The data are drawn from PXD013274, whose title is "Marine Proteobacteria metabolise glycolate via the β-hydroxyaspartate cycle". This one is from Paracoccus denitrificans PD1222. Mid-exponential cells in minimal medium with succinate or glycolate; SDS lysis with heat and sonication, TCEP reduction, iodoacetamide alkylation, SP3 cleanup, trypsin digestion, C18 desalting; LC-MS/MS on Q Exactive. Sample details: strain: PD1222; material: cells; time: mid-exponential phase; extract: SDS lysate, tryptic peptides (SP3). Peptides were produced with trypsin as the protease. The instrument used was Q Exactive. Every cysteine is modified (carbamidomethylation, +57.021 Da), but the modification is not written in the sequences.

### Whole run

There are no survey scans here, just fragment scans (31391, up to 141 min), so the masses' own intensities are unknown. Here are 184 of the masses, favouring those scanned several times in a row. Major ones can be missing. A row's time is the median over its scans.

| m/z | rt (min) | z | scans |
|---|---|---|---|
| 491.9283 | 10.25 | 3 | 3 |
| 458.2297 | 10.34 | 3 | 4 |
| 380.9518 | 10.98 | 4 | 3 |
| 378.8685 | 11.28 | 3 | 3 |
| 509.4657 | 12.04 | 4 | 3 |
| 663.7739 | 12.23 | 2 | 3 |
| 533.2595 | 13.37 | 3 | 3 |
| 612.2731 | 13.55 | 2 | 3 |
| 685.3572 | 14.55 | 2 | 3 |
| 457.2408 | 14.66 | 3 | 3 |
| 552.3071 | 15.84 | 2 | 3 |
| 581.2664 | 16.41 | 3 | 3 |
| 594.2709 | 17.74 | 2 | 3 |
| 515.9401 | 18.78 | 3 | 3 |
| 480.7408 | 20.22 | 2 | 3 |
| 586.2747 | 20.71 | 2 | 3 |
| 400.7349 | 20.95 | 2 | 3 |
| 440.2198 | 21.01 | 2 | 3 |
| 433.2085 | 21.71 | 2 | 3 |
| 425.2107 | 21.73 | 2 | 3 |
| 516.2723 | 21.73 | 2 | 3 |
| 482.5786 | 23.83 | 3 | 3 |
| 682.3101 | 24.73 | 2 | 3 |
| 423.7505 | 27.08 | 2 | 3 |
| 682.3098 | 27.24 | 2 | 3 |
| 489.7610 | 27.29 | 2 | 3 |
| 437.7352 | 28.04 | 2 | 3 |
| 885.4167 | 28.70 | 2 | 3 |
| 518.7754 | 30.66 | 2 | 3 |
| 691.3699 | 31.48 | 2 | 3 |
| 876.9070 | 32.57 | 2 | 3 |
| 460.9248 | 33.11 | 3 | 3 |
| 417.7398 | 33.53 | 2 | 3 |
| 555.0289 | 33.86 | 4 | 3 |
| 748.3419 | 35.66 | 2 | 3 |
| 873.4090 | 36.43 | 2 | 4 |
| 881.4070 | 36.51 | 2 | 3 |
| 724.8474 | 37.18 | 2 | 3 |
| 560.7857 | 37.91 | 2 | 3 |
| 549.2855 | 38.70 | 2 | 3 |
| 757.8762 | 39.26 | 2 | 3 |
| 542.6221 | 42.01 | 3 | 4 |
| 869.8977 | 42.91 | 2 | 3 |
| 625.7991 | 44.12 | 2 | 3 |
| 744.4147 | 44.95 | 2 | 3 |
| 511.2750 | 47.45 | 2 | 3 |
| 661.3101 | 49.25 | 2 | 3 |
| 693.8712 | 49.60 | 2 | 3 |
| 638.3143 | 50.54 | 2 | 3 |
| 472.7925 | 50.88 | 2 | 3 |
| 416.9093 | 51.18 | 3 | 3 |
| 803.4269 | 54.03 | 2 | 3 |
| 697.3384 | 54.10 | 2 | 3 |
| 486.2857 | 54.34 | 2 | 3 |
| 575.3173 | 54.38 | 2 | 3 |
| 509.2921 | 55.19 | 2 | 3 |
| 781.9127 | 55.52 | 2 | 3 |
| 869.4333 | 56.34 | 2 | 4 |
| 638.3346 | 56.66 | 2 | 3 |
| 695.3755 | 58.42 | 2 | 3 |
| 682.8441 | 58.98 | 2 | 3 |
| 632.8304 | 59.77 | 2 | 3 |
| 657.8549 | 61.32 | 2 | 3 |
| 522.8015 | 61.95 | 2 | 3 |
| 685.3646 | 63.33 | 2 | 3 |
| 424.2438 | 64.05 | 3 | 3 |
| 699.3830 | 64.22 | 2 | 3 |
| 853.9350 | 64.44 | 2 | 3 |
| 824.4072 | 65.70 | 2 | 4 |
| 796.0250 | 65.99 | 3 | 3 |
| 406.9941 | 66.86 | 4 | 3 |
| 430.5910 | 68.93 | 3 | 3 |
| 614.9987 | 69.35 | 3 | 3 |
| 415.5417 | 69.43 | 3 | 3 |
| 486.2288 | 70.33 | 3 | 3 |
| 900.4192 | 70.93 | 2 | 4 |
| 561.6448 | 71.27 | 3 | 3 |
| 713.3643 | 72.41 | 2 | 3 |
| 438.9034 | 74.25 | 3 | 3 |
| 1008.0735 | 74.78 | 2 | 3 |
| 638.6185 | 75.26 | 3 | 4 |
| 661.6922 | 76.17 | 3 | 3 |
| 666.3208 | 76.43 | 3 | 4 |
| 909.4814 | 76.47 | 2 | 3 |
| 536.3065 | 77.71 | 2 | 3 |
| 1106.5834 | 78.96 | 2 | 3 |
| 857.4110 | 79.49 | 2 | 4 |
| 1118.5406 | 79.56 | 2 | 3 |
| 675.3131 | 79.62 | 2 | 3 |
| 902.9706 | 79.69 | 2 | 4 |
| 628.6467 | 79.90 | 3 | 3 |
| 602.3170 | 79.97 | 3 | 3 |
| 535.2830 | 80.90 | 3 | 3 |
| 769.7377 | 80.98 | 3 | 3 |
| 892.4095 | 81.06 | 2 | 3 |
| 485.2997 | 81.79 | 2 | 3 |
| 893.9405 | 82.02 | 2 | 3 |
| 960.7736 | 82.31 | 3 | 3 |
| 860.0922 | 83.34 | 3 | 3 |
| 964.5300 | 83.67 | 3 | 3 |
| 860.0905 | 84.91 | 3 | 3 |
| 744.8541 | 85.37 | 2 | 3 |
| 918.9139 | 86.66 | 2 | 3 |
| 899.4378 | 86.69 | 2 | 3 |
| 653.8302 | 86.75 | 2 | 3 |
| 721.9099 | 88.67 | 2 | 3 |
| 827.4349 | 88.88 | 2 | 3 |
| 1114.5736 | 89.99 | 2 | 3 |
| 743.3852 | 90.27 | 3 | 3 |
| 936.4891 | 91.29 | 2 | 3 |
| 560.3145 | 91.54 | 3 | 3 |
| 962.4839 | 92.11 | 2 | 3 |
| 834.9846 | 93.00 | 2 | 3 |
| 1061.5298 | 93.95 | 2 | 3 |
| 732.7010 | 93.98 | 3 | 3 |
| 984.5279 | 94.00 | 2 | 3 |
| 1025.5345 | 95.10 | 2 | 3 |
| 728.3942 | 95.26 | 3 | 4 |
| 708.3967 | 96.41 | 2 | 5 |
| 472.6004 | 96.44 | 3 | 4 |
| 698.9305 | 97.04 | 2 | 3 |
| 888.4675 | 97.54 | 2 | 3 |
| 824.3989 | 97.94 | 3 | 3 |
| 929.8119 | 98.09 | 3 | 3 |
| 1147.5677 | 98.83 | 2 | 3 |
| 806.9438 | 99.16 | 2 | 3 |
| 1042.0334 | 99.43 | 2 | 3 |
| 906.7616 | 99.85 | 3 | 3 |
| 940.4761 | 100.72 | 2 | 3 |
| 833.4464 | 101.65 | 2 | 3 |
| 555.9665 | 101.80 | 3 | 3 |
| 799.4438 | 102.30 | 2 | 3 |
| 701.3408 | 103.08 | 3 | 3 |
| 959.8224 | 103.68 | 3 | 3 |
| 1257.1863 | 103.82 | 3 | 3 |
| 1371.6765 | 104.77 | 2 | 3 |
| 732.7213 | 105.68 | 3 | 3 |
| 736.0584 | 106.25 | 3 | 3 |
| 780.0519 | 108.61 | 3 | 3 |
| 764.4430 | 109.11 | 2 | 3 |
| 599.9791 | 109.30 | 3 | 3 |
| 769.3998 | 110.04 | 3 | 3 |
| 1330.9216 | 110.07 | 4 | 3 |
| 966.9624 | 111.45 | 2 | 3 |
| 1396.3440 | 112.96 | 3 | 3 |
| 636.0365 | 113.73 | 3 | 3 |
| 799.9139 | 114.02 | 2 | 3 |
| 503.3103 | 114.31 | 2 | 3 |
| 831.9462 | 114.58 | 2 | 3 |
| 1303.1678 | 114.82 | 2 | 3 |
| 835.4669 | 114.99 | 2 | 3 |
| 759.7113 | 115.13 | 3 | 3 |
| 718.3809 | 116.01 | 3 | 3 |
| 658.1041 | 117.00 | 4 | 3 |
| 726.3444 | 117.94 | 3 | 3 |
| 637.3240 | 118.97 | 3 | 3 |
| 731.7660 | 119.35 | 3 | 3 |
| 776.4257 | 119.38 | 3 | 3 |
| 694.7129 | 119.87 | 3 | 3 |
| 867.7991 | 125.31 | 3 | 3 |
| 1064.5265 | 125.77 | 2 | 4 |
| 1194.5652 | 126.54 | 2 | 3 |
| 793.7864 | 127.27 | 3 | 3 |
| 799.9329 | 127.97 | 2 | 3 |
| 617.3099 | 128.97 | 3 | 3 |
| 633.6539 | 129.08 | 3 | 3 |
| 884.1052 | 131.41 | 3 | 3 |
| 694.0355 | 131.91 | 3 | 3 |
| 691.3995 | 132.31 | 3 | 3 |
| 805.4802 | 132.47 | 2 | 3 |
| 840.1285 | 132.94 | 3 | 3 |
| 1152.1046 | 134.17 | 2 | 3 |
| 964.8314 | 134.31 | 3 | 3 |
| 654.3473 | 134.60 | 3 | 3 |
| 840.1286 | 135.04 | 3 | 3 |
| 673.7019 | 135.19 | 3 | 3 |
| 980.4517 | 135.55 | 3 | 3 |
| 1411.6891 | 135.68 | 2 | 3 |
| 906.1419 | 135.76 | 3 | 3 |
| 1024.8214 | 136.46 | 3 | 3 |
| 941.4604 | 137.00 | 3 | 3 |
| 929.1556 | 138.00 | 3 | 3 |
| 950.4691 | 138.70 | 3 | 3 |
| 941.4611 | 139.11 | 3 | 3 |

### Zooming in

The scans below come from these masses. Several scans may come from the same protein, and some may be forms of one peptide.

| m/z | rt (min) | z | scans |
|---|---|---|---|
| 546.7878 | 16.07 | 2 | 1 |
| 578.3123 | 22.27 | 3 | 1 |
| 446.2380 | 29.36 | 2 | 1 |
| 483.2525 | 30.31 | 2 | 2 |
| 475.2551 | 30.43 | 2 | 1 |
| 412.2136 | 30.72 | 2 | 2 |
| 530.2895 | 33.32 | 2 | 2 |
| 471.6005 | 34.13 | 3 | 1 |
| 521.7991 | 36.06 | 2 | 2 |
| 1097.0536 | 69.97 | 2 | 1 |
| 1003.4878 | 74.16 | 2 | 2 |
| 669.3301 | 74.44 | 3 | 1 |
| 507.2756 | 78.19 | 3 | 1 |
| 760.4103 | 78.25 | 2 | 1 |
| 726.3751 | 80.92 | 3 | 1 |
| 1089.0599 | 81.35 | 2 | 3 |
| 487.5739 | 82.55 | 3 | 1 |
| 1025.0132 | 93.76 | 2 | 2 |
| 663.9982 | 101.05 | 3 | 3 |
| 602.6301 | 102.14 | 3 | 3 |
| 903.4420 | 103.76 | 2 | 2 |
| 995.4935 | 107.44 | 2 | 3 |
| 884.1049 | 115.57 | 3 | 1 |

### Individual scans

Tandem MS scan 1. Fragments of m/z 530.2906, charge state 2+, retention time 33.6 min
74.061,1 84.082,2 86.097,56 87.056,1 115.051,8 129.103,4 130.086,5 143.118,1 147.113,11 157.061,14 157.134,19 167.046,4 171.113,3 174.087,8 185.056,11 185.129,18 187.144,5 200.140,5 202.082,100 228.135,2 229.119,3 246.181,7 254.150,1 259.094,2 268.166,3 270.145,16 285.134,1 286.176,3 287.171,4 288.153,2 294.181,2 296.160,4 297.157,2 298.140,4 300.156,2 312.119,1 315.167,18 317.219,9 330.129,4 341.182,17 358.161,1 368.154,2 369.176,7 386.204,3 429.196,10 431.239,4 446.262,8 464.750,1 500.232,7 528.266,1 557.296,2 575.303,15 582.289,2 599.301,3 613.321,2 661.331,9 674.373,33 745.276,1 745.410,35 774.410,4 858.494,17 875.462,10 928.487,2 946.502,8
Annotated peaks:
84.08 Imm-K-NH3
86.10 Imm-L/I
87.06 Imm-N
129.10 y1-H2O
130.09 y1-NH3
143.12 internal-AV-CO
147.11 y1
157.13 internal-LA-CO
171.11 internal-AV
174.09 a2
185.06 b2-NH3
185.13 internal-LA
200.14 internal-NL-CO
202.08 b2
228.14 internal-NL
229.12 internal-VE
246.18 y2
259.09 internal-EE
287.17 a3
288.15 y5++
297.16 b3-H2O
298.14 b3-NH3
300.16 internal-AVE
312.12 internal-EEA-H2O
315.17 b3
317.22 y3
330.13 internal-EEA
358.16 internal-VEE
369.18 b4-NH3
386.20 b4
429.20 internal-AVEE
446.26 y4
557.30 y5-H2O
575.30 y5
674.37 y6
745.41 y7
858.49 y8
Best match: SNLAVEEAVK, probability 90%
From: Large ribosomal subunit protein uL1 (rplA, A1B012)

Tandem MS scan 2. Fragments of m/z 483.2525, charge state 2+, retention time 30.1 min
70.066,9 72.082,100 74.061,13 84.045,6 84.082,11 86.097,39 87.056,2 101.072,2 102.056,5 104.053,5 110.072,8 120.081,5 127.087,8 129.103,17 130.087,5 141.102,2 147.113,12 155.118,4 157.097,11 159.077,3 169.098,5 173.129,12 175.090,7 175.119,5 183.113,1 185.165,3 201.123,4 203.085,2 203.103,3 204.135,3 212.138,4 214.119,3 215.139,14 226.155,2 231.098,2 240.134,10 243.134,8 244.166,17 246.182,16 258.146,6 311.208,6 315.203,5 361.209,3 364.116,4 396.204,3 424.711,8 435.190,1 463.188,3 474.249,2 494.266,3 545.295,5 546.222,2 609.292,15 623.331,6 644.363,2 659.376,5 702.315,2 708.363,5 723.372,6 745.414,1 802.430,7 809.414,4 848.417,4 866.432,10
Annotated peaks:
72.08 Imm-V
74.06 Imm-T
84.08 Imm-K-NH3
104.05 Imm-M
129.10 a2
130.09 y1-NH3
147.11 y1
157.10 b2
159.08 internal-GT
173.13 internal-TV-CO
183.11 internal-TV-H2O
201.12 internal-TV
240.13 b3-H2O
246.18 y2
258.15 b3
361.21 y3
364.12 internal-TM(+15.99)D
396.20 y7-H2O++
424.71 y8-H2O++
463.19 internal-VTM(+15.99)D
474.25 precursor-H2O++
545.30 y5-CH4SO
609.29 y5
644.36 y6-CH4SO
702.32 b7-H2O
708.36 y6
745.41 y7-CH4SO
802.43 y8-CH4SO
809.41 y7
848.42 y8-H2O
866.43 y8
Best match: VGTVTM(+15.99)DVK, probability 99%
From: Large ribosomal subunit protein uL1 (rplA, A1B012)

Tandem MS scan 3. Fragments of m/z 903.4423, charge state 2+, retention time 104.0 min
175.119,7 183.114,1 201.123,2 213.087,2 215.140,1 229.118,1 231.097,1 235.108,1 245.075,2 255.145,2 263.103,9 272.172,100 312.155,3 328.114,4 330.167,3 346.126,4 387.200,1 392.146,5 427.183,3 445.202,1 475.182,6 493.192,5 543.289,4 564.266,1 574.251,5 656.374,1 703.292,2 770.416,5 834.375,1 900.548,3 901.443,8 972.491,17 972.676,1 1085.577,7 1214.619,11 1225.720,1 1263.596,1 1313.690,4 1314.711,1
Annotated peaks:
175.12 y1
183.11 internal-TV-H2O
201.12 internal-TV
213.09 internal-DP
229.12 internal-VE
231.10 internal-ET
235.11 a2
245.08 internal-DE
255.15 y2-NH3
263.10 b2
272.17 y2
312.16 internal-VDP
328.11 internal-DET-H2O
330.17 internal-ETV
346.13 internal-DET
387.20 y3
392.15 b3
475.18 b4-H2O
493.19 b4
543.29 y5
574.25 b5-H2O
656.37 y6
703.29 b6-H2O
770.42 y7
972.49 y9
1085.58 y10
1214.62 y11
1263.60 b11
1313.69 y12
Best match: FDETVEIAMNLGVDPR, probability 99%
From: Large ribosomal subunit protein uL1 (rplA, A1B012)

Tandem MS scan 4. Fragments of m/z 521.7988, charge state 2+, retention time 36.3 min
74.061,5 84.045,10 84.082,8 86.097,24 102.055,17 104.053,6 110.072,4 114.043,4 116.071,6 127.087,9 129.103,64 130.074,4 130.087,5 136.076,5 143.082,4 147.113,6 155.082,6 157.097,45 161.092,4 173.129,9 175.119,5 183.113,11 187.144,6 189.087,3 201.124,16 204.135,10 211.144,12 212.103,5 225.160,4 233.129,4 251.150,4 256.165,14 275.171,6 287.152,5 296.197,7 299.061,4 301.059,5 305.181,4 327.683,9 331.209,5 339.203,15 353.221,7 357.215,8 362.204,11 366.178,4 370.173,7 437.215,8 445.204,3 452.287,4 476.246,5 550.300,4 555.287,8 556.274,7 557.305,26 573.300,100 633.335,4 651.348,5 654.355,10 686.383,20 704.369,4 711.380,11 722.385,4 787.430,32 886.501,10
Annotated peaks:
74.06 Imm-T
84.08 Imm-K-NH3
86.10 Imm-L/I
129.10 a2
130.09 y1-NH3
147.11 y1
157.10 b2
173.13 internal-VT-CO
183.11 internal-VT-H2O
201.12 internal-VT
204.14 y2
211.14 internal-LP
212.10 internal-PN
256.17 b3
287.15 y6++
305.18 y3
339.20 b4-H2O
357.22 b4
362.20 y4
370.17 internal-PNGT
452.29 b5-H2O
476.25 y5
555.29 y6-H2O
556.27 y6-NH3
573.30 y6
686.38 y7
787.43 y8
886.50 y9
Best match: GVVTLPNGTGK, probability 99%
From: Large ribosomal subunit protein uL1 (rplA, A1B012)
Likely co-fragmented peptide: LHDALTAEGPPEGVR/3 at m/z 521.27, with y1 175.12, b2 251.15, y3 331.21, b3 366.18, b4 437.22, b5 550.30, y5 557.31, b6 651.35, y6 654.36, y7 711.38, b7 722.39

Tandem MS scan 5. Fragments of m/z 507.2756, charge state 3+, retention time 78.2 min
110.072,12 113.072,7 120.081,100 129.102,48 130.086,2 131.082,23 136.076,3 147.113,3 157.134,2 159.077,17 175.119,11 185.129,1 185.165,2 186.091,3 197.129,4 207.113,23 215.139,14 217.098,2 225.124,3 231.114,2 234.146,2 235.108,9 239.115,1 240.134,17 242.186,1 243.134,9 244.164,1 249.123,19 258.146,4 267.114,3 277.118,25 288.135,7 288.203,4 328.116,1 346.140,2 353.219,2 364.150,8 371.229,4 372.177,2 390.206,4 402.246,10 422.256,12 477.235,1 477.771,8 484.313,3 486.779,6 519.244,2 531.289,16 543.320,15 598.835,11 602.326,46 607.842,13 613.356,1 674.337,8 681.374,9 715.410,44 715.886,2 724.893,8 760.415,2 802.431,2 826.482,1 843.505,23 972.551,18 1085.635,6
Annotated peaks:
120.08 Imm-F
131.08 a2
157.13 internal-LA-CO
159.08 b2
175.12 y1
185.13 internal-LA
207.11 internal-SF-CO
215.14 internal-EI-CO
217.10 internal-SF-H2O
225.12 internal-EI-H2O
235.11 internal-SF
240.13 internal-EK-H2O
242.19 internal-KL
243.13 internal-EI
249.12 internal-FE-CO
258.15 internal-EK
277.12 internal-FE
288.14 b3-H2O
288.20 y2
346.14 internal-SFE-H2O
353.22 internal-IEK-H2O
364.15 internal-SFE
371.23 internal-IEK
372.18 internal-EIE
390.21 internal-FEI
402.25 y3
422.26 y7++
477.24 internal-SFEI
477.77 y8-H2O++
484.31 internal-IEKL
486.78 y8++
519.24 internal-FEIE
531.29 y4
543.32 y9++
598.84 y10-H2O++
602.33 y5
607.84 y10++
681.37 y11++
715.41 y6
715.89 y12-H2O++
724.89 y12++
760.42 precursor++
826.48 y7-NH3
843.51 y7
972.55 y8
1085.64 y9
Best match: ASFEIEKLAENIR, probability 99%
From: Large ribosomal subunit protein uL1 (rplA, A1B012)

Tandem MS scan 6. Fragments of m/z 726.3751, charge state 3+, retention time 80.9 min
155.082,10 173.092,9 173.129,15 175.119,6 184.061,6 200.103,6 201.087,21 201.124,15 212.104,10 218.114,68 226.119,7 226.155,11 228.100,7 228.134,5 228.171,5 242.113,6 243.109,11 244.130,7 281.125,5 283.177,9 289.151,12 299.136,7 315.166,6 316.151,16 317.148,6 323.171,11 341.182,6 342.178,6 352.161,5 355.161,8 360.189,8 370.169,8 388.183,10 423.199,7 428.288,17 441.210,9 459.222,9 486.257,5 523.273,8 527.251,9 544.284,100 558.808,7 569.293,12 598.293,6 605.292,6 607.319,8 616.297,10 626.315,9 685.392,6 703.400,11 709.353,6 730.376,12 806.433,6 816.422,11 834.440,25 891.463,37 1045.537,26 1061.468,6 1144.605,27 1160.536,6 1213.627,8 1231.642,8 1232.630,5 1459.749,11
Annotated peaks:
155.08 internal-GP
173.09 internal-TA
173.13 internal-SI-CO
200.10 y2-H2O
201.09 y2-NH3
201.12 internal-SI
212.10 internal-GPG
218.11 y2
226.12 internal-GVS-H2O
228.17 b2
244.13 internal-GVS
289.15 y3
315.17 internal-TAAA
316.15 internal-SLD
317.15 internal-GSTA
341.18 internal-PGVS
342.18 y4-H2O
360.19 y4
428.29 b4
523.27 b11++
569.29 internal-PGVSLD
605.29 y7
607.32 b13-H2O++
685.39 b7-H2O
703.40 b7
730.38 b15++
806.43 b17-H2O++
834.44 b8
891.46 b9
1045.54 b11
1144.61 b12
1213.63 b13-H2O
1231.64 b13
1459.75 b15
Best match: KVSISSTMGPGVSLDLGSTAAAQ, probability 99%
From: Large ribosomal subunit protein uL1 (rplA, A1B012)

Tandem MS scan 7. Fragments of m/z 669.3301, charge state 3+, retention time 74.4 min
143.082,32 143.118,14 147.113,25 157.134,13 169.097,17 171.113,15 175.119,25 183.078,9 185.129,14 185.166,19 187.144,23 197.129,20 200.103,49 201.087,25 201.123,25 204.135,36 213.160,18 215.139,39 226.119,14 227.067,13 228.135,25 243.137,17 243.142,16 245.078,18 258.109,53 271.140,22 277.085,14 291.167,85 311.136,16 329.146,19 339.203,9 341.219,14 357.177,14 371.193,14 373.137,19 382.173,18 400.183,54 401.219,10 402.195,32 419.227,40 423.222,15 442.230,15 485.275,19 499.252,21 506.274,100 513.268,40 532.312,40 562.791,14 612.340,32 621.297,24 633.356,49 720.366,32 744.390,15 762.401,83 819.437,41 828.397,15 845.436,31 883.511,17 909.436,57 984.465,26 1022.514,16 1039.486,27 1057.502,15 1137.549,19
Annotated peaks:
143.08 b2
147.11 y1
183.08 internal-AE-H2O
185.17 internal-IV-CO
187.14 internal-TI-CO
197.13 internal-TI-H2O
200.10 b3
201.09 internal-AE
204.14 y2
213.16 internal-IV
215.14 internal-TI
227.07 internal-ED-H2O
228.14 internal-VGA
245.08 internal-ED
258.11 internal-GAE
271.14 b4
277.09 internal-M(+15.99)E
291.17 y3
329.15 internal-AGAE
341.22 internal-IVGA
357.18 internal-VGAE
371.19 internal-GAEI
373.14 internal-GAED
382.17 b5-H2O
400.18 b5
401.22 y4-H2O
402.20 y4-NH3
419.23 y4
485.28 a6
513.27 b6
532.31 y5
612.34 b7
633.36 y6
744.39 y7-H2O
762.40 y7
845.44 y8-CH4SO
909.44 y8
984.47 b11
1022.51 y9
1137.55 y10
Best match: AAGAEIVGAEDLM(+15.99)ETIQSGK, probability 99%
From: Large ribosomal subunit protein uL1 (rplA, A1B012)

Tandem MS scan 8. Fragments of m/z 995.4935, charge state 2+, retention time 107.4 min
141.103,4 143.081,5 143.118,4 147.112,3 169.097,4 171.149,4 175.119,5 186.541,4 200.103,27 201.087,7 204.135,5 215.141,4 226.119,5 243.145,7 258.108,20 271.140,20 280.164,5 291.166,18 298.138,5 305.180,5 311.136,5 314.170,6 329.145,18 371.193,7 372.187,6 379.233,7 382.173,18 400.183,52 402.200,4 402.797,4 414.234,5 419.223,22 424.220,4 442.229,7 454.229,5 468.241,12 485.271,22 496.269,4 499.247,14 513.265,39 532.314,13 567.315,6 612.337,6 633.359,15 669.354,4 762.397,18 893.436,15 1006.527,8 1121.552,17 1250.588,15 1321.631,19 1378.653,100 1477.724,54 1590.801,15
Compared with scan 7, the neutral mass is about 16.00 Da lighter. Shared peaks include that scan's b7, y1, y2, y3, y4, y5, y6 and y7. Shifted by that mass: that scan's y8 to 893.44, y9 to 1006.53, y10 to 1121.55.
Annotated peaks:
143.08 b2
147.11 y1
200.10 b3
201.09 internal-AE
204.14 y2
243.15 a4
258.11 internal-GAE
271.14 b4
291.17 y3
314.17 internal-AEI
329.15 internal-AGAE
371.19 internal-GAEI
372.19 a5
382.17 b5-H2O
400.18 b5
402.20 y4-NH3
419.22 y4
485.27 a6
513.27 b6
532.31 y5
612.34 b7
633.36 y6
669.35 b8
762.40 y7
893.44 y8
1006.53 y9
1121.55 y10
1250.59 y11
1321.63 y12
1378.65 y13
1477.72 y14
1590.80 y15
Best match: AAGAEIVGAEDLMETIQSGK, probability 99%
From: Large ribosomal subunit protein uL1 (rplA, A1B012)

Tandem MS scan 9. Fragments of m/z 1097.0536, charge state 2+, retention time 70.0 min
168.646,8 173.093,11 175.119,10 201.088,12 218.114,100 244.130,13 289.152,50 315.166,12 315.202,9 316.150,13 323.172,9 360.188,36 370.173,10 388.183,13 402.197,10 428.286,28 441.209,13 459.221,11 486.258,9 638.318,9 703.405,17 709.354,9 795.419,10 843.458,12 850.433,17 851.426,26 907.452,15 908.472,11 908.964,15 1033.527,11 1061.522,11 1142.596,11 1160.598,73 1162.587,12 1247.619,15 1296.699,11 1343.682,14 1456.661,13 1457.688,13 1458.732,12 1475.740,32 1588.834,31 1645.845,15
Against scan 6, the neutral mass is about 15.99 Da heavier. Recurring here: that scan's b4, b7, y2, y3 and y4. Shifted by that mass: that scan's b8 to 850.43, b9 to 907.45, b11 to 1061.52, b12 to 1160.60, b13 to 1247.62.
Annotated peaks:
173.09 internal-TA
201.09 y2-NH3
218.11 y2
244.13 internal-GVS
289.15 y3
315.17 internal-TAAA
315.20 b3
316.15 internal-SLD
360.19 y4
428.29 b4
703.41 b7
843.46 b9-CH4SO
850.43 b8
907.45 b9
908.47 b19-H2O++
908.96 b19-NH3++
1033.53 y11
1061.52 b11
1142.60 b12-H2O
1160.60 b12
1247.62 b13
1343.68 y15
1458.73 b15-NH3
1475.74 b15
1588.83 b16
1645.85 b17
Best match: KVSISSTM(+15.99)GPGVSLDLGSTAAAQ, probability 99%
From: Large ribosomal subunit protein uL1 (rplA, A1B012)

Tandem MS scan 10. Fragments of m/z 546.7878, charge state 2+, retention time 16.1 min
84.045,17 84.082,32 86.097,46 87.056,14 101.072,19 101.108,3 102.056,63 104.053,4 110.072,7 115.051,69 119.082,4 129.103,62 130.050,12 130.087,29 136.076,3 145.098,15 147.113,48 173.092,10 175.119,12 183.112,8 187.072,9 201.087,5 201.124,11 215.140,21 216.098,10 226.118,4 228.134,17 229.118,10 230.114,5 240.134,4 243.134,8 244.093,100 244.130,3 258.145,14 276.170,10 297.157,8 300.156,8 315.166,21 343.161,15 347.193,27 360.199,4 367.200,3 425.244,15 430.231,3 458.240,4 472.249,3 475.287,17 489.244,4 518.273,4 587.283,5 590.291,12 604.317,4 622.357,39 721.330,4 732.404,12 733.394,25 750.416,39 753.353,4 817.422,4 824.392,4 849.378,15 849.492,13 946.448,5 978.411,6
Annotated peaks:
84.05 Imm-E-H2O
84.08 Imm-K-NH3
87.06 a2
101.07 Imm-Q
101.11 Imm-K
102.06 Imm-E
115.05 b2
129.10 y1-H2O
130.09 y1-NH3
147.11 y1
173.09 internal-AE-CO
187.07 internal-GE
201.09 internal-AE
201.12 internal-EV-CO
216.10 a3
228.13 internal-VQ
229.12 internal-EV
244.09 b3
258.15 y2-H2O
276.17 internal-FK
315.17 a4
343.16 b4
347.19 y3
367.20 y6-NH3++
425.24 y7++
475.29 y4
518.27 y9++
622.36 y5
732.40 y6-H2O
733.39 y6-NH3
750.42 y6
817.42 b8
849.49 y7
Best match: GGEVQFKAEK, probability 99%
From: Large ribosomal subunit protein uL1 (rplA, A1B012)

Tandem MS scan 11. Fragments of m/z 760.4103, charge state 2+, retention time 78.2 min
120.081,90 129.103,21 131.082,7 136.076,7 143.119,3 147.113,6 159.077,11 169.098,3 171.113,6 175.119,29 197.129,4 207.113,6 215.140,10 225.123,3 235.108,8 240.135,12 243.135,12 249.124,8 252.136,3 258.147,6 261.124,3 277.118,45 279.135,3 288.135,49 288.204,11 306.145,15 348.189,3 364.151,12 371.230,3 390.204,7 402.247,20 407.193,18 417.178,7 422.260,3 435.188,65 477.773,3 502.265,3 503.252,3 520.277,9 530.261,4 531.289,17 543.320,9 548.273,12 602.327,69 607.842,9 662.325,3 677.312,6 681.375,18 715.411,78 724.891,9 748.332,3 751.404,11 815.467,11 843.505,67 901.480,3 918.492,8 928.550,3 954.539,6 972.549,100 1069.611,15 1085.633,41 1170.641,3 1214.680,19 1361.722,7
Same neutral mass as scan 5, at another charge and at about the same time. Recurring here: scan 5's y7, y7++, y8, y9, y9++, y10++, y11++ and y12++.
Annotated peaks:
120.08 Imm-F
131.08 a2
159.08 b2
175.12 y1
207.11 internal-SF-CO
215.14 internal-EI-CO
225.12 internal-EI-H2O
235.11 internal-SF
240.14 internal-EK-H2O
243.14 internal-EI
249.12 internal-FE-CO
258.15 internal-EK
277.12 internal-FE
288.14 b3-H2O
288.20 y2
306.15 b3
364.15 internal-SFE
371.23 internal-IEK
390.20 internal-FEI
402.25 y3
407.19 a4
417.18 b4-H2O
422.26 y7++
435.19 b4
477.77 y8-H2O++
520.28 a5
530.26 b5-H2O
531.29 y4
543.32 y9++
548.27 b5
602.33 y5
607.84 y10++
677.31 b6
681.38 y11++
715.41 y6
724.89 y12++
751.40 precursor-H2O++
843.51 y7
918.49 b8
954.54 y8-H2O
972.55 y8
1085.63 y9
1214.68 y10
Best match: ASFEIEKLAENIR, probability 99%
From: Large ribosomal subunit protein uL1 (rplA, A1B012)

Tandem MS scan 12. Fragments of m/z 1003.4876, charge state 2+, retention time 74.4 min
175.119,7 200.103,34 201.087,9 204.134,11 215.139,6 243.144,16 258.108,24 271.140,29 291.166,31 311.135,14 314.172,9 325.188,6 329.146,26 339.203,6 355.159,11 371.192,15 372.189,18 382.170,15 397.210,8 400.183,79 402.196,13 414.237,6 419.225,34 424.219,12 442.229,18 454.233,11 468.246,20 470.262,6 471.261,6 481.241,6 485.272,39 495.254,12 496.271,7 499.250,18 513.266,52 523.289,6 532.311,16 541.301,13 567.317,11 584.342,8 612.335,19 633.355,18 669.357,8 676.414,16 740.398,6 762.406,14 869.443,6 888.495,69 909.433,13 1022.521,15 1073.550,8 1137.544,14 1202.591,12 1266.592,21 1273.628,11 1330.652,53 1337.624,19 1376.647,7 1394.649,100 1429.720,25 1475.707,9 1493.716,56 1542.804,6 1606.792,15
Same neutral mass as scan 7, in a different charge state and at about the same time. The peaks in common include scan 7's y3, y4, y5, y6, y7, y8, y9 and y10.
Annotated peaks:
200.10 b3
201.09 internal-AE
204.13 y2
215.14 internal-TI
243.14 a4
258.11 internal-GAE
271.14 b4
291.17 y3
314.17 internal-AEI
329.15 internal-AGAE
371.19 internal-GAEI
372.19 a5
382.17 b5-H2O
400.18 b5
402.20 y4-NH3
419.23 y4
485.27 a6
495.25 b6-H2O
513.27 b6
532.31 y5
584.34 a7
612.34 b7
633.36 y6
669.36 b8
740.40 b9
762.41 y7
869.44 b10
909.43 y8
1022.52 y9
1073.55 y10-CH4SO
1137.54 y10
1202.59 y11-CH4SO
1266.59 y11
1273.63 y12-CH4SO
1330.65 y13-CH4SO
1337.62 y12
1376.65 y13-H2O
1394.65 y13
1429.72 y14-CH4SO
1475.71 y14-H2O
1493.72 y14
1542.80 y15-CH4SO
1606.79 y15
Best match: AAGAEIVGAEDLM(+15.99)ETIQSGK, probability 99%
From: Large ribosomal subunit protein uL1 (rplA, A1B012)

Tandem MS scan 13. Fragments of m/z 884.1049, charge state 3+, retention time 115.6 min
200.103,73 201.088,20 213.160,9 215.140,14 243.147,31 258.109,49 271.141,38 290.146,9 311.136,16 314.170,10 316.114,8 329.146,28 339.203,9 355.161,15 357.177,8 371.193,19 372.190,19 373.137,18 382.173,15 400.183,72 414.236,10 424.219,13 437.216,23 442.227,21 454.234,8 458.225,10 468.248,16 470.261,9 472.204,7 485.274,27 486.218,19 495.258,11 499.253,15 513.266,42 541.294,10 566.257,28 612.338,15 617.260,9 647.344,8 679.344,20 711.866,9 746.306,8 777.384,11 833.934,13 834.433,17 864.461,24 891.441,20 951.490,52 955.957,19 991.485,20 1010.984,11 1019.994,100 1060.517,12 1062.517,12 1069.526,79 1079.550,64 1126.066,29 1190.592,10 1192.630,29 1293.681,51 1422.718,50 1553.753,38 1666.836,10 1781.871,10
Against scan 8, this peptide measures about 660.32 Da heavier. The peaks in common include scan 8's b3, b4, b5, b6 and b7. Shifted by that mass: that scan's y2 to 864.46 (y7 here), y3 to 951.49 (y8 here), y4 to 1079.55 (y9 here), y5 to 1192.63 (y10 here), y6 to 1293.68 (y11 here).
Annotated peaks:
200.10 b3
201.09 internal-AE
213.16 internal-IV
215.14 internal-TI
243.15 a4
258.11 internal-GAE
271.14 b4
290.15 y2
314.17 internal-AEI
316.11 internal-AED
329.15 internal-AGAE
357.18 internal-VGAE
371.19 internal-GAEI
372.19 a5
373.14 internal-GAED
382.17 b5-H2O
400.18 b5
424.22 y7-NH3++
437.22 y3
485.27 a6
495.26 b6-H2O
513.27 b6
566.26 y4
612.34 b7
647.34 y11++
679.34 y5
711.87 y12++
777.38 y13++
833.93 y14++
834.43 y14++ M+1
864.46 y7
891.44 y15++
951.49 y8
955.96 y16++
991.49 y17++
1010.98 y18-H2O++
1019.99 y18++
1060.52 y19-H2O++
1062.52 y9-NH3
1069.53 y19++
1079.55 y9
1126.07 y20++
1190.59 y21++
1192.63 y10
1293.68 y11
1422.72 y12
1553.75 y13
1666.84 y14
1781.87 y15
Best match: AAGAEIVGAEDLMETIQSGKIEFDR, probability 99%
From: Large ribosomal subunit protein uL1 (rplA, A1B012)

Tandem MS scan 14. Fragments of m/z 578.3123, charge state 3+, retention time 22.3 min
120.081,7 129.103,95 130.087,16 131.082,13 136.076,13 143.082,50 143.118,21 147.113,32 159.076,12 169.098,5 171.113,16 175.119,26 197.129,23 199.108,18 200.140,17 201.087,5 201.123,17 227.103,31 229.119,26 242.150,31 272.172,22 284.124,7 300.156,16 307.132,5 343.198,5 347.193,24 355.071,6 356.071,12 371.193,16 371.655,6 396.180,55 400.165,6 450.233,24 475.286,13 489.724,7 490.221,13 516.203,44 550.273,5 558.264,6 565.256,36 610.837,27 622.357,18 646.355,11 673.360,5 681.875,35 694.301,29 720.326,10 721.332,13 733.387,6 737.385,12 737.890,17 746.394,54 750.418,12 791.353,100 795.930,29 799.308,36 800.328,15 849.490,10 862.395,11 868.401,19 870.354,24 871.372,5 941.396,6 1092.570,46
Compared with scan 10, the neutral mass is about 640.35 Da heavier. The peaks in common include that scan's y1, y3, y4, y5, y6 and y7.
Annotated peaks:
120.08 Imm-F
129.10 y1-H2O
130.09 y1-NH3
143.08 b2
147.11 y1
242.15 b3
300.16 internal-AVE
343.20 a4
347.19 y3
371.19 b4
475.29 y4
610.84 y11++
622.36 y5
646.36 y12++
673.36 y13-NH3++
681.88 y13++
733.39 y6-NH3
746.39 y14++
750.42 y6
795.93 y15++
849.49 y7
1092.57 y10
Best match: AAVEAAKGGEVQFKAEK, probability 99%
From: Large ribosomal subunit protein uL1 (rplA, A1B012)

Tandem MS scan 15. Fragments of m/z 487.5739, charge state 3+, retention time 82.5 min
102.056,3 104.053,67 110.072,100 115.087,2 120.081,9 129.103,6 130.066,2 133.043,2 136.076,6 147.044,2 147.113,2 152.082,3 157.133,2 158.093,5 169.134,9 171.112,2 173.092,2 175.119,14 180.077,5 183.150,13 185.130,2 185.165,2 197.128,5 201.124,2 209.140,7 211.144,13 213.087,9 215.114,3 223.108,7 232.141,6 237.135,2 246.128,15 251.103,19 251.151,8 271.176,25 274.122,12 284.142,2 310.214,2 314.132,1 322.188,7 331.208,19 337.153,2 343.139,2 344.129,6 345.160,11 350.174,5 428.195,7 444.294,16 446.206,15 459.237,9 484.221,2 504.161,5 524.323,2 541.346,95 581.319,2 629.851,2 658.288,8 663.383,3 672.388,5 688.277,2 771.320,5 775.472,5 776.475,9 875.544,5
Annotated peaks:
104.05 Imm-M
133.04 a1
157.13 internal-IA-CO
158.09 y1-NH3
173.09 internal-AT
175.12 y1
183.15 internal-PL-CO
185.13 internal-IA
211.14 internal-PL
213.09 internal-PD
215.11 y2-NH3
232.14 y2
246.13 a2
271.18 y5++
274.12 b2
310.21 internal-PLV
331.21 y3
344.13 internal-PDM
345.16 b3
428.20 b4-H2O
444.29 y4
446.21 b4
524.32 y5-NH3
541.35 y5
658.29 b6
672.39 y6
771.32 b7-H2O
Best match: CIATPDMMPLVGR, probability 99%
From: Large ribosomal subunit protein uL1 (rplA, A1B012)

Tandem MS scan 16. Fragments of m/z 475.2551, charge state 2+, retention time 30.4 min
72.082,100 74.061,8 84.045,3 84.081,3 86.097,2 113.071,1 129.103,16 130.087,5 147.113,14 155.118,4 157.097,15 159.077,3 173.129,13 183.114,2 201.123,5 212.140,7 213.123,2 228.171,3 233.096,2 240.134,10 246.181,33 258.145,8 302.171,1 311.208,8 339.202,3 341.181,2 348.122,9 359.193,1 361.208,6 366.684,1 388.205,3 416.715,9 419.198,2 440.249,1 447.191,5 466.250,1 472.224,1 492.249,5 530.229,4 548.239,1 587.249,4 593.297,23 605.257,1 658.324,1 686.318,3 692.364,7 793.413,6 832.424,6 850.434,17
Against scan 2, this peptide measures about 15.99 Da lighter. Recurring here: that scan's b2, b3, y1, y2 and y3. Shifted by that mass: scan 2's y5 to 593.30, y6 to 692.36, y7 to 793.41, y8 to 850.43.
Annotated peaks:
72.08 Imm-V
74.06 Imm-T
84.08 Imm-K-NH3
129.10 a2
130.09 y1-NH3
147.11 y1
157.10 b2
159.08 internal-GT
173.13 internal-TV-CO
183.11 internal-TV-H2O
201.12 internal-TV
228.17 y2-H2O
233.10 internal-TM
240.13 b3-H2O
246.18 y2
258.15 b3
302.17 internal-TVT
339.20 b4-H2O
348.12 internal-TMD
359.19 internal-GTVT
361.21 y3
388.21 y7-H2O++
416.72 y8-H2O++
440.25 b5-H2O
447.19 internal-VTMD
466.25 precursor-H2O++
492.25 y4
593.30 y5
686.32 b7-H2O
692.36 y6
793.41 y7
832.42 y8-H2O
850.43 y8
Best match: VGTVTMDVK, probability 99%
From: Large ribosomal subunit protein uL1 (rplA, A1B012)

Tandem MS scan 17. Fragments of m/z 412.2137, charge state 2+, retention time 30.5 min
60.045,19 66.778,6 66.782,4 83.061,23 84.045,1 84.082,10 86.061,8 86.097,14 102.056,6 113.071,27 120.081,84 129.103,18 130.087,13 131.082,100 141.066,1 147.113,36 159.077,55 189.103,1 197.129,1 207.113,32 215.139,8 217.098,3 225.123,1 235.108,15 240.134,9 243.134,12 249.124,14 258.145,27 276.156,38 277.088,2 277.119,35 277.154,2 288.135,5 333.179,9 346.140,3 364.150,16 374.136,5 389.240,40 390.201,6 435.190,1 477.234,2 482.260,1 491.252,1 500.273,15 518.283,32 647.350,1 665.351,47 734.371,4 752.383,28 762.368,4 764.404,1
Relative to scan 5, the neutral mass is about 696.39 Da lighter. Recurring here: that scan's b2. Moved by the same mass, divided by the ion's charge: that scan's y7 to 147.11 (y1 here), y8 to 276.16 (y2 here), y9 to 389.24 (y3 here), y11++ to 333.18 (y5++ here).
Annotated peaks:
60.05 Imm-S
84.05 Imm-E-H2O
84.08 Imm-K-NH3
86.10 Imm-L/I
102.06 Imm-E
120.08 Imm-F
129.10 y1-H2O
130.09 y1-NH3
131.08 a2
141.07 b2-H2O
147.11 y1
159.08 b2
207.11 internal-SF-CO
215.14 internal-EI-CO
217.10 internal-SF-H2O
225.12 internal-EI-H2O
235.11 internal-SF
243.13 internal-EI
249.12 internal-FE-CO
258.15 y2-H2O
276.16 y2
277.12 internal-FE
288.14 b3-H2O
333.18 y5++
346.14 internal-SFE-H2O
364.15 internal-SFE
389.24 y3
390.20 internal-FEI
435.19 b4
477.23 internal-SFEI
500.27 y4-H2O
518.28 y4
665.35 y5
734.37 y6-H2O
752.38 y6
Best match: ASFEIEK, probability 99%
From: Large ribosomal subunit protein uL1 (rplA, A1B012)

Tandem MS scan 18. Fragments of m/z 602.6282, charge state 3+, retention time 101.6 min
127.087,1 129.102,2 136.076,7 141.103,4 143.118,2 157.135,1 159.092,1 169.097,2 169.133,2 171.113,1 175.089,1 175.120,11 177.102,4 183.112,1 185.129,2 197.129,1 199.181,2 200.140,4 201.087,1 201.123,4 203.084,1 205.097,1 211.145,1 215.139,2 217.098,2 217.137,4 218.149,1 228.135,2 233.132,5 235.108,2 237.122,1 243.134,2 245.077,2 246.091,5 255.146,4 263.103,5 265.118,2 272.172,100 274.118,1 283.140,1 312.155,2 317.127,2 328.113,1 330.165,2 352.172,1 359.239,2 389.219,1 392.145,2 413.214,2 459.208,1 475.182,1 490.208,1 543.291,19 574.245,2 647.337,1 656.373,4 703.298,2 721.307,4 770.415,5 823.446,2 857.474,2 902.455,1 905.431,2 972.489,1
Same neutral mass as scan 3, in a different charge state, but 2 min earlier. Shared peaks include that scan's b2, b3, y1, y2, y5, y6, y7 and y9.
Annotated peaks:
143.12 internal-LG-CO
157.14 internal-IA-CO
171.11 internal-LG
175.09 internal-AM-CO
175.12 y1
183.11 internal-TV-H2O
185.13 internal-IA
200.14 internal-NL-CO
201.12 internal-TV
203.08 internal-AM
215.14 internal-EI-CO
228.14 internal-NL
235.11 a2
243.13 internal-EI
245.08 internal-DE
246.09 internal-MN
255.15 y2-NH3
263.10 b2
272.17 y2
312.16 internal-VDP
317.13 internal-AMN
330.17 internal-ETV
392.15 b3
459.21 internal-ETVE
475.18 b4-H2O
543.29 y5
574.25 b5-H2O
656.37 y6
703.30 b6-H2O
721.31 b6
770.42 y7
905.43 b8
972.49 y9
Best match: FDETVEIAMNLGVDPR, probability 99%
From: Large ribosomal subunit protein uL1 (rplA, A1B012)

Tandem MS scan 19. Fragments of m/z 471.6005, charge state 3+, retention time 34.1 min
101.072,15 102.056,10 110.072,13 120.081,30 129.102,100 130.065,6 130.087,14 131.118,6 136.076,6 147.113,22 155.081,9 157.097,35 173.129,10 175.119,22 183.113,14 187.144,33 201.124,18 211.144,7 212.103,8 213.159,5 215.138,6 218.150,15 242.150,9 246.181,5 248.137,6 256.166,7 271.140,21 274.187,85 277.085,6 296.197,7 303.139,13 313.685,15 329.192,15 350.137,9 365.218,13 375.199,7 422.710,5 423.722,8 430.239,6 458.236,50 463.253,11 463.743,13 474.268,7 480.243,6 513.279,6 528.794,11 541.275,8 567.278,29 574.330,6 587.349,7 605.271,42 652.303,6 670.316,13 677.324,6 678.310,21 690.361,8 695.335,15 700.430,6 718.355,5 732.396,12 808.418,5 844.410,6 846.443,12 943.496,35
Relative to scan 4, this peptide measures about 370.20 Da heavier. The peaks in common include scan 4's b2 and b3. Moved by the same mass: scan 4's y2 to 574.33 (y5 here), y4 to 732.40 (y7 here), y5 to 846.44 (y8 here), y6 to 943.50 (y9 here).
Annotated peaks:
129.10 a2
157.10 b2
175.12 y1
256.17 b3
274.19 y2
423.72 y8++
463.74 y9-NH3++
528.79 y10++
574.33 y5
732.40 y7
846.44 y8
943.50 y9
Best match: GVVTLPNGTGKDVR, probability 99%
From: Large ribosomal subunit protein uL1 (rplA, A1B012)
Likely co-fragmented peptide: RTAEM(+15.99)IQSDFAK/3 at m/z 471.57, with y1 147.11, y2 218.15, b3 329.19, y3 365.22, b4 458.24, y4 480.24, y5 567.28, b5 605.27, y6 695.34, b6 718.36, y7 808.42

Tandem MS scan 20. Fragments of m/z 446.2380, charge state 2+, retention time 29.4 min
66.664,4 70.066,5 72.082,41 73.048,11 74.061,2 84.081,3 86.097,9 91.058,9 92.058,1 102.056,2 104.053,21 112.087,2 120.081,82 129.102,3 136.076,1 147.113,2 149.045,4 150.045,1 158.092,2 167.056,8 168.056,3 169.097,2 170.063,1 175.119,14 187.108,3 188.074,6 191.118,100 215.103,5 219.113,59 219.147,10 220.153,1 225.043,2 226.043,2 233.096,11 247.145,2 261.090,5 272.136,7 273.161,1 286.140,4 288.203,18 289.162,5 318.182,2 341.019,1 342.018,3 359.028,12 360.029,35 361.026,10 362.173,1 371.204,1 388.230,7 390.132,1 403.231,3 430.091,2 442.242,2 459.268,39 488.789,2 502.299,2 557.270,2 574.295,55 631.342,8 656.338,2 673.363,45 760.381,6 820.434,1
Annotated peaks:
72.08 Imm-V
112.09 Imm-R-NH3
120.08 Imm-F
158.09 y1-NH3
175.12 y1
187.11 internal-VD-CO
191.12 a2
215.10 internal-VD
219.11 b2
247.15 internal-FV
272.14 y2-NH3
286.14 internal-VDA
289.16 y2
318.18 b3
362.17 internal-FVD
371.20 y3-NH3
388.23 y3
442.24 y4-NH3
459.27 y4
557.27 y5-NH3
574.30 y5
656.34 y6-NH3
673.36 y6
820.43 y7
Best match: AFVDAVNR, probability 99%
From: Large ribosomal subunit protein uL1 (rplA, A1B012)

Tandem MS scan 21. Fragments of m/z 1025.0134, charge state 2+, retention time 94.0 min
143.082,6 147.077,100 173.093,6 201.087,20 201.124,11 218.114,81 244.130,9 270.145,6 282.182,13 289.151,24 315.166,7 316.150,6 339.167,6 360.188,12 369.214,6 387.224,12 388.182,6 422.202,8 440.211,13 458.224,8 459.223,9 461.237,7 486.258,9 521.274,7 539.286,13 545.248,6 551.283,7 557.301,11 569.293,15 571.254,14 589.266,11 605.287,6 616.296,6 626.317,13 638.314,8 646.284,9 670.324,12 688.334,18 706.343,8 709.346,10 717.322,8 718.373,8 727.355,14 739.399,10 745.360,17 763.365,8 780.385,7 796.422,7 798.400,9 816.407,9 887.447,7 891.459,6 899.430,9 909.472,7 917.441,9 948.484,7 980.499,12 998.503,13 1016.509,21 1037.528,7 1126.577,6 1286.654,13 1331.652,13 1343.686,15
Compared with scan 6, this peptide measures about 128.09 Da lighter. Shared peaks include scan 6's y2, y3, y4 and y7. Moved by the same mass: scan 6's b8 to 706.34 (b7 here), b9 to 763.37 (b8 here), b11 to 917.44 (b10 here), b12 to 1016.51 (b11 here), b15 to 1331.65 (b14 here).
Annotated peaks:
143.08 internal-AA
147.08 y1
173.09 internal-TA
201.09 y2-NH3
201.12 internal-SI
218.11 y2
244.13 internal-GVS
282.18 b3-H2O
289.15 y3
315.17 internal-TAAA
316.15 internal-SLD
360.19 y4
369.21 b4-H2O
387.22 b4
461.24 y5
569.29 internal-PGVSLD
605.29 y7
688.33 b7-H2O
706.34 b7
718.37 y8
745.36 b8-H2O
763.37 b8
899.43 b10-H2O
917.44 b10
998.50 b11-H2O
1016.51 b11
1286.65 y14
1331.65 b14
1343.69 y15
Best match: VSISSTMGPGVSLDLGSTAAAQ, probability 99%
From: Large ribosomal subunit protein uL1 (rplA, A1B012)

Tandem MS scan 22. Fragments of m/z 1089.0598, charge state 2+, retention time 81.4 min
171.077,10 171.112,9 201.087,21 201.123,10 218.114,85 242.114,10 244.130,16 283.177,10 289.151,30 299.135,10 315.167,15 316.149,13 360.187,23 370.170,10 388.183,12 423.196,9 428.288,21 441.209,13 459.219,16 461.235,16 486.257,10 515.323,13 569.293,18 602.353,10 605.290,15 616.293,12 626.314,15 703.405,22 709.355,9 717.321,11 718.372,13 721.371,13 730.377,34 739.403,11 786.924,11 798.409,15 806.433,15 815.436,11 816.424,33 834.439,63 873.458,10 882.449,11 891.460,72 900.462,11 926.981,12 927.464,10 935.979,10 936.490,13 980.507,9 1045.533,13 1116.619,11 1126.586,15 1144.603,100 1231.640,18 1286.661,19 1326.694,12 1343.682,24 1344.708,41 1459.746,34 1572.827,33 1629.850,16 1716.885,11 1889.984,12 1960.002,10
Same neutral mass as scan 6, in a different charge state and at about the same time. Shared peaks include that scan's b12, b13, b15, b15++, y2, y3, y4 and y7.
Annotated peaks:
171.11 internal-LG
201.09 y2-NH3
201.12 internal-SI
218.11 y2
244.13 internal-GVS
289.15 y3
315.17 internal-TAAA
316.15 internal-SLD
360.19 y4
428.29 b4
461.24 y5
515.32 b5
569.29 internal-PGVSLD
602.35 b6
605.29 y7
703.41 b7
718.37 y8
721.37 b15-H2O++
730.38 b15++
786.92 b16++
806.43 b17-H2O++
815.44 b17++
816.42 b8-H2O
834.44 b8
873.46 b9-H2O
891.46 b9
900.46 b19-H2O++
935.98 b20-H2O++
980.51 b21++
1045.53 b11
1126.59 b12-H2O
1144.60 b12
1231.64 b13
1286.66 y14
1343.68 y15
1344.71 b14
1459.75 b15
1572.83 b16
1629.85 b17
1716.89 b18
1960.00 b21
Best match: KVSISSTMGPGVSLDLGSTAAAQ, probability 99%
From: Large ribosomal subunit protein uL1 (rplA, A1B012)

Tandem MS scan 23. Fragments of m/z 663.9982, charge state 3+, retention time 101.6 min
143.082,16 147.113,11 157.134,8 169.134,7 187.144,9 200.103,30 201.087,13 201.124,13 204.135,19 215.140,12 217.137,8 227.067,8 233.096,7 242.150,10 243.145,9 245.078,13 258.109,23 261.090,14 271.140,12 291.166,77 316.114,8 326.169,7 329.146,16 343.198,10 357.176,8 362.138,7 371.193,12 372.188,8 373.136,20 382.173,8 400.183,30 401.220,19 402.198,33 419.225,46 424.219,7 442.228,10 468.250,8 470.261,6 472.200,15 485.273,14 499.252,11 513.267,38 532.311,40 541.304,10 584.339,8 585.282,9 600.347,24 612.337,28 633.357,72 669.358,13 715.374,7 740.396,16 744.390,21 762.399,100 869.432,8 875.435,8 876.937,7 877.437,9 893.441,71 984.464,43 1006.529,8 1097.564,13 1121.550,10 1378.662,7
The same neutral mass as scan 8, at another charge, but 6 min earlier. Shared peaks include scan 8's y4, y5, y6, y7, y8, y9, y10 and y13.
Annotated peaks:
143.08 b2
147.11 y1
187.14 internal-TI-CO
200.10 b3
201.09 internal-AE
204.14 y2
215.14 internal-TI
227.07 internal-ED-H2O
233.10 internal-ME-CO
242.15 internal-IQ
243.15 a4
245.08 internal-ED
258.11 internal-GAE
261.09 internal-ME
271.14 b4
291.17 y3
316.11 internal-AED
329.15 internal-AGAE
343.20 internal-TIQ
357.18 internal-VGAE
362.14 internal-MET
371.19 internal-GAEI
372.19 a5
373.14 internal-GAED
382.17 b5-H2O
400.18 b5
402.20 y4-NH3
419.23 y4
485.27 a6
513.27 b6
532.31 y5
584.34 a7
612.34 b7
633.36 y6
669.36 b8
740.40 b9
744.39 y7-H2O
762.40 y7
869.43 b10
875.44 y8-H2O
893.44 y8
984.46 b11
1006.53 y9
1121.55 y10
1378.66 y13
Best match: AAGAEIVGAEDLMETIQSGK, probability 99%
From: Large ribosomal subunit protein uL1 (rplA, A1B012)

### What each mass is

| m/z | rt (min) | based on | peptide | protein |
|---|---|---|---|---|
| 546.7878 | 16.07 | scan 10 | GGEVQFKAEK | rplA |
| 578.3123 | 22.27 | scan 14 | AAVEAAKGGEVQFKAEK | rplA |
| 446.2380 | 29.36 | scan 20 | AFVDAVNR | rplA |
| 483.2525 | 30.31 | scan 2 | VGTVTM(+15.99)DVK | rplA |
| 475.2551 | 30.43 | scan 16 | VGTVTMDVK | rplA |
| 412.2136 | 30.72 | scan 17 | ASFEIEK | rplA |
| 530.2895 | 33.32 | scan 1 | SNLAVEEAVK | rplA |
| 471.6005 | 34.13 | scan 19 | GVVTLPNGTGKDVR | rplA |
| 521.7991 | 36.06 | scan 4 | GVVTLPNGTGK | rplA |
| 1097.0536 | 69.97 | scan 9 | KVSISSTM(+15.99)GPGVSLDLGSTAAAQ | rplA |
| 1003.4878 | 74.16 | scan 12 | AAGAEIVGAEDLM(+15.99)ETIQSGK | rplA |
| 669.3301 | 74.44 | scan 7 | AAGAEIVGAEDLM(+15.99)ETIQSGK | rplA |
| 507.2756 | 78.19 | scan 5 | ASFEIEKLAENIR | rplA |
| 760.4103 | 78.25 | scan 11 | ASFEIEKLAENIR | rplA |
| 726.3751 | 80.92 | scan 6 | KVSISSTMGPGVSLDLGSTAAAQ | rplA |
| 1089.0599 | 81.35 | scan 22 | KVSISSTMGPGVSLDLGSTAAAQ | rplA |
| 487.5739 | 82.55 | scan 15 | CIATPDMMPLVGR | rplA |
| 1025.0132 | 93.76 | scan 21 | VSISSTMGPGVSLDLGSTAAAQ | rplA |
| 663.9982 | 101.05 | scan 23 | AAGAEIVGAEDLMETIQSGK | rplA |
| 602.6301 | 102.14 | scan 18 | FDETVEIAMNLGVDPR | rplA |
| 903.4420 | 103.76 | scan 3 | FDETVEIAMNLGVDPR | rplA |
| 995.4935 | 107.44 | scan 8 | AAGAEIVGAEDLMETIQSGK | rplA |
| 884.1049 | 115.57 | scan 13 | AAGAEIVGAEDLMETIQSGKIEFDR | rplA |

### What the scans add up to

- Scans 1, 2, 3, 4, 5, 6, 7, 8, 9, 10, 11, 12, 13, 14, 15, 16, 17, 18, 19, 20, 21, 22 and 23: 15 peptides of Large ribosomal subunit protein uL1 (rplA, A1B012). These scans cover residues 19-28, 38-53, 61-74, 89-126, 142-167, 178-198 and 211-233 of its 233 residues.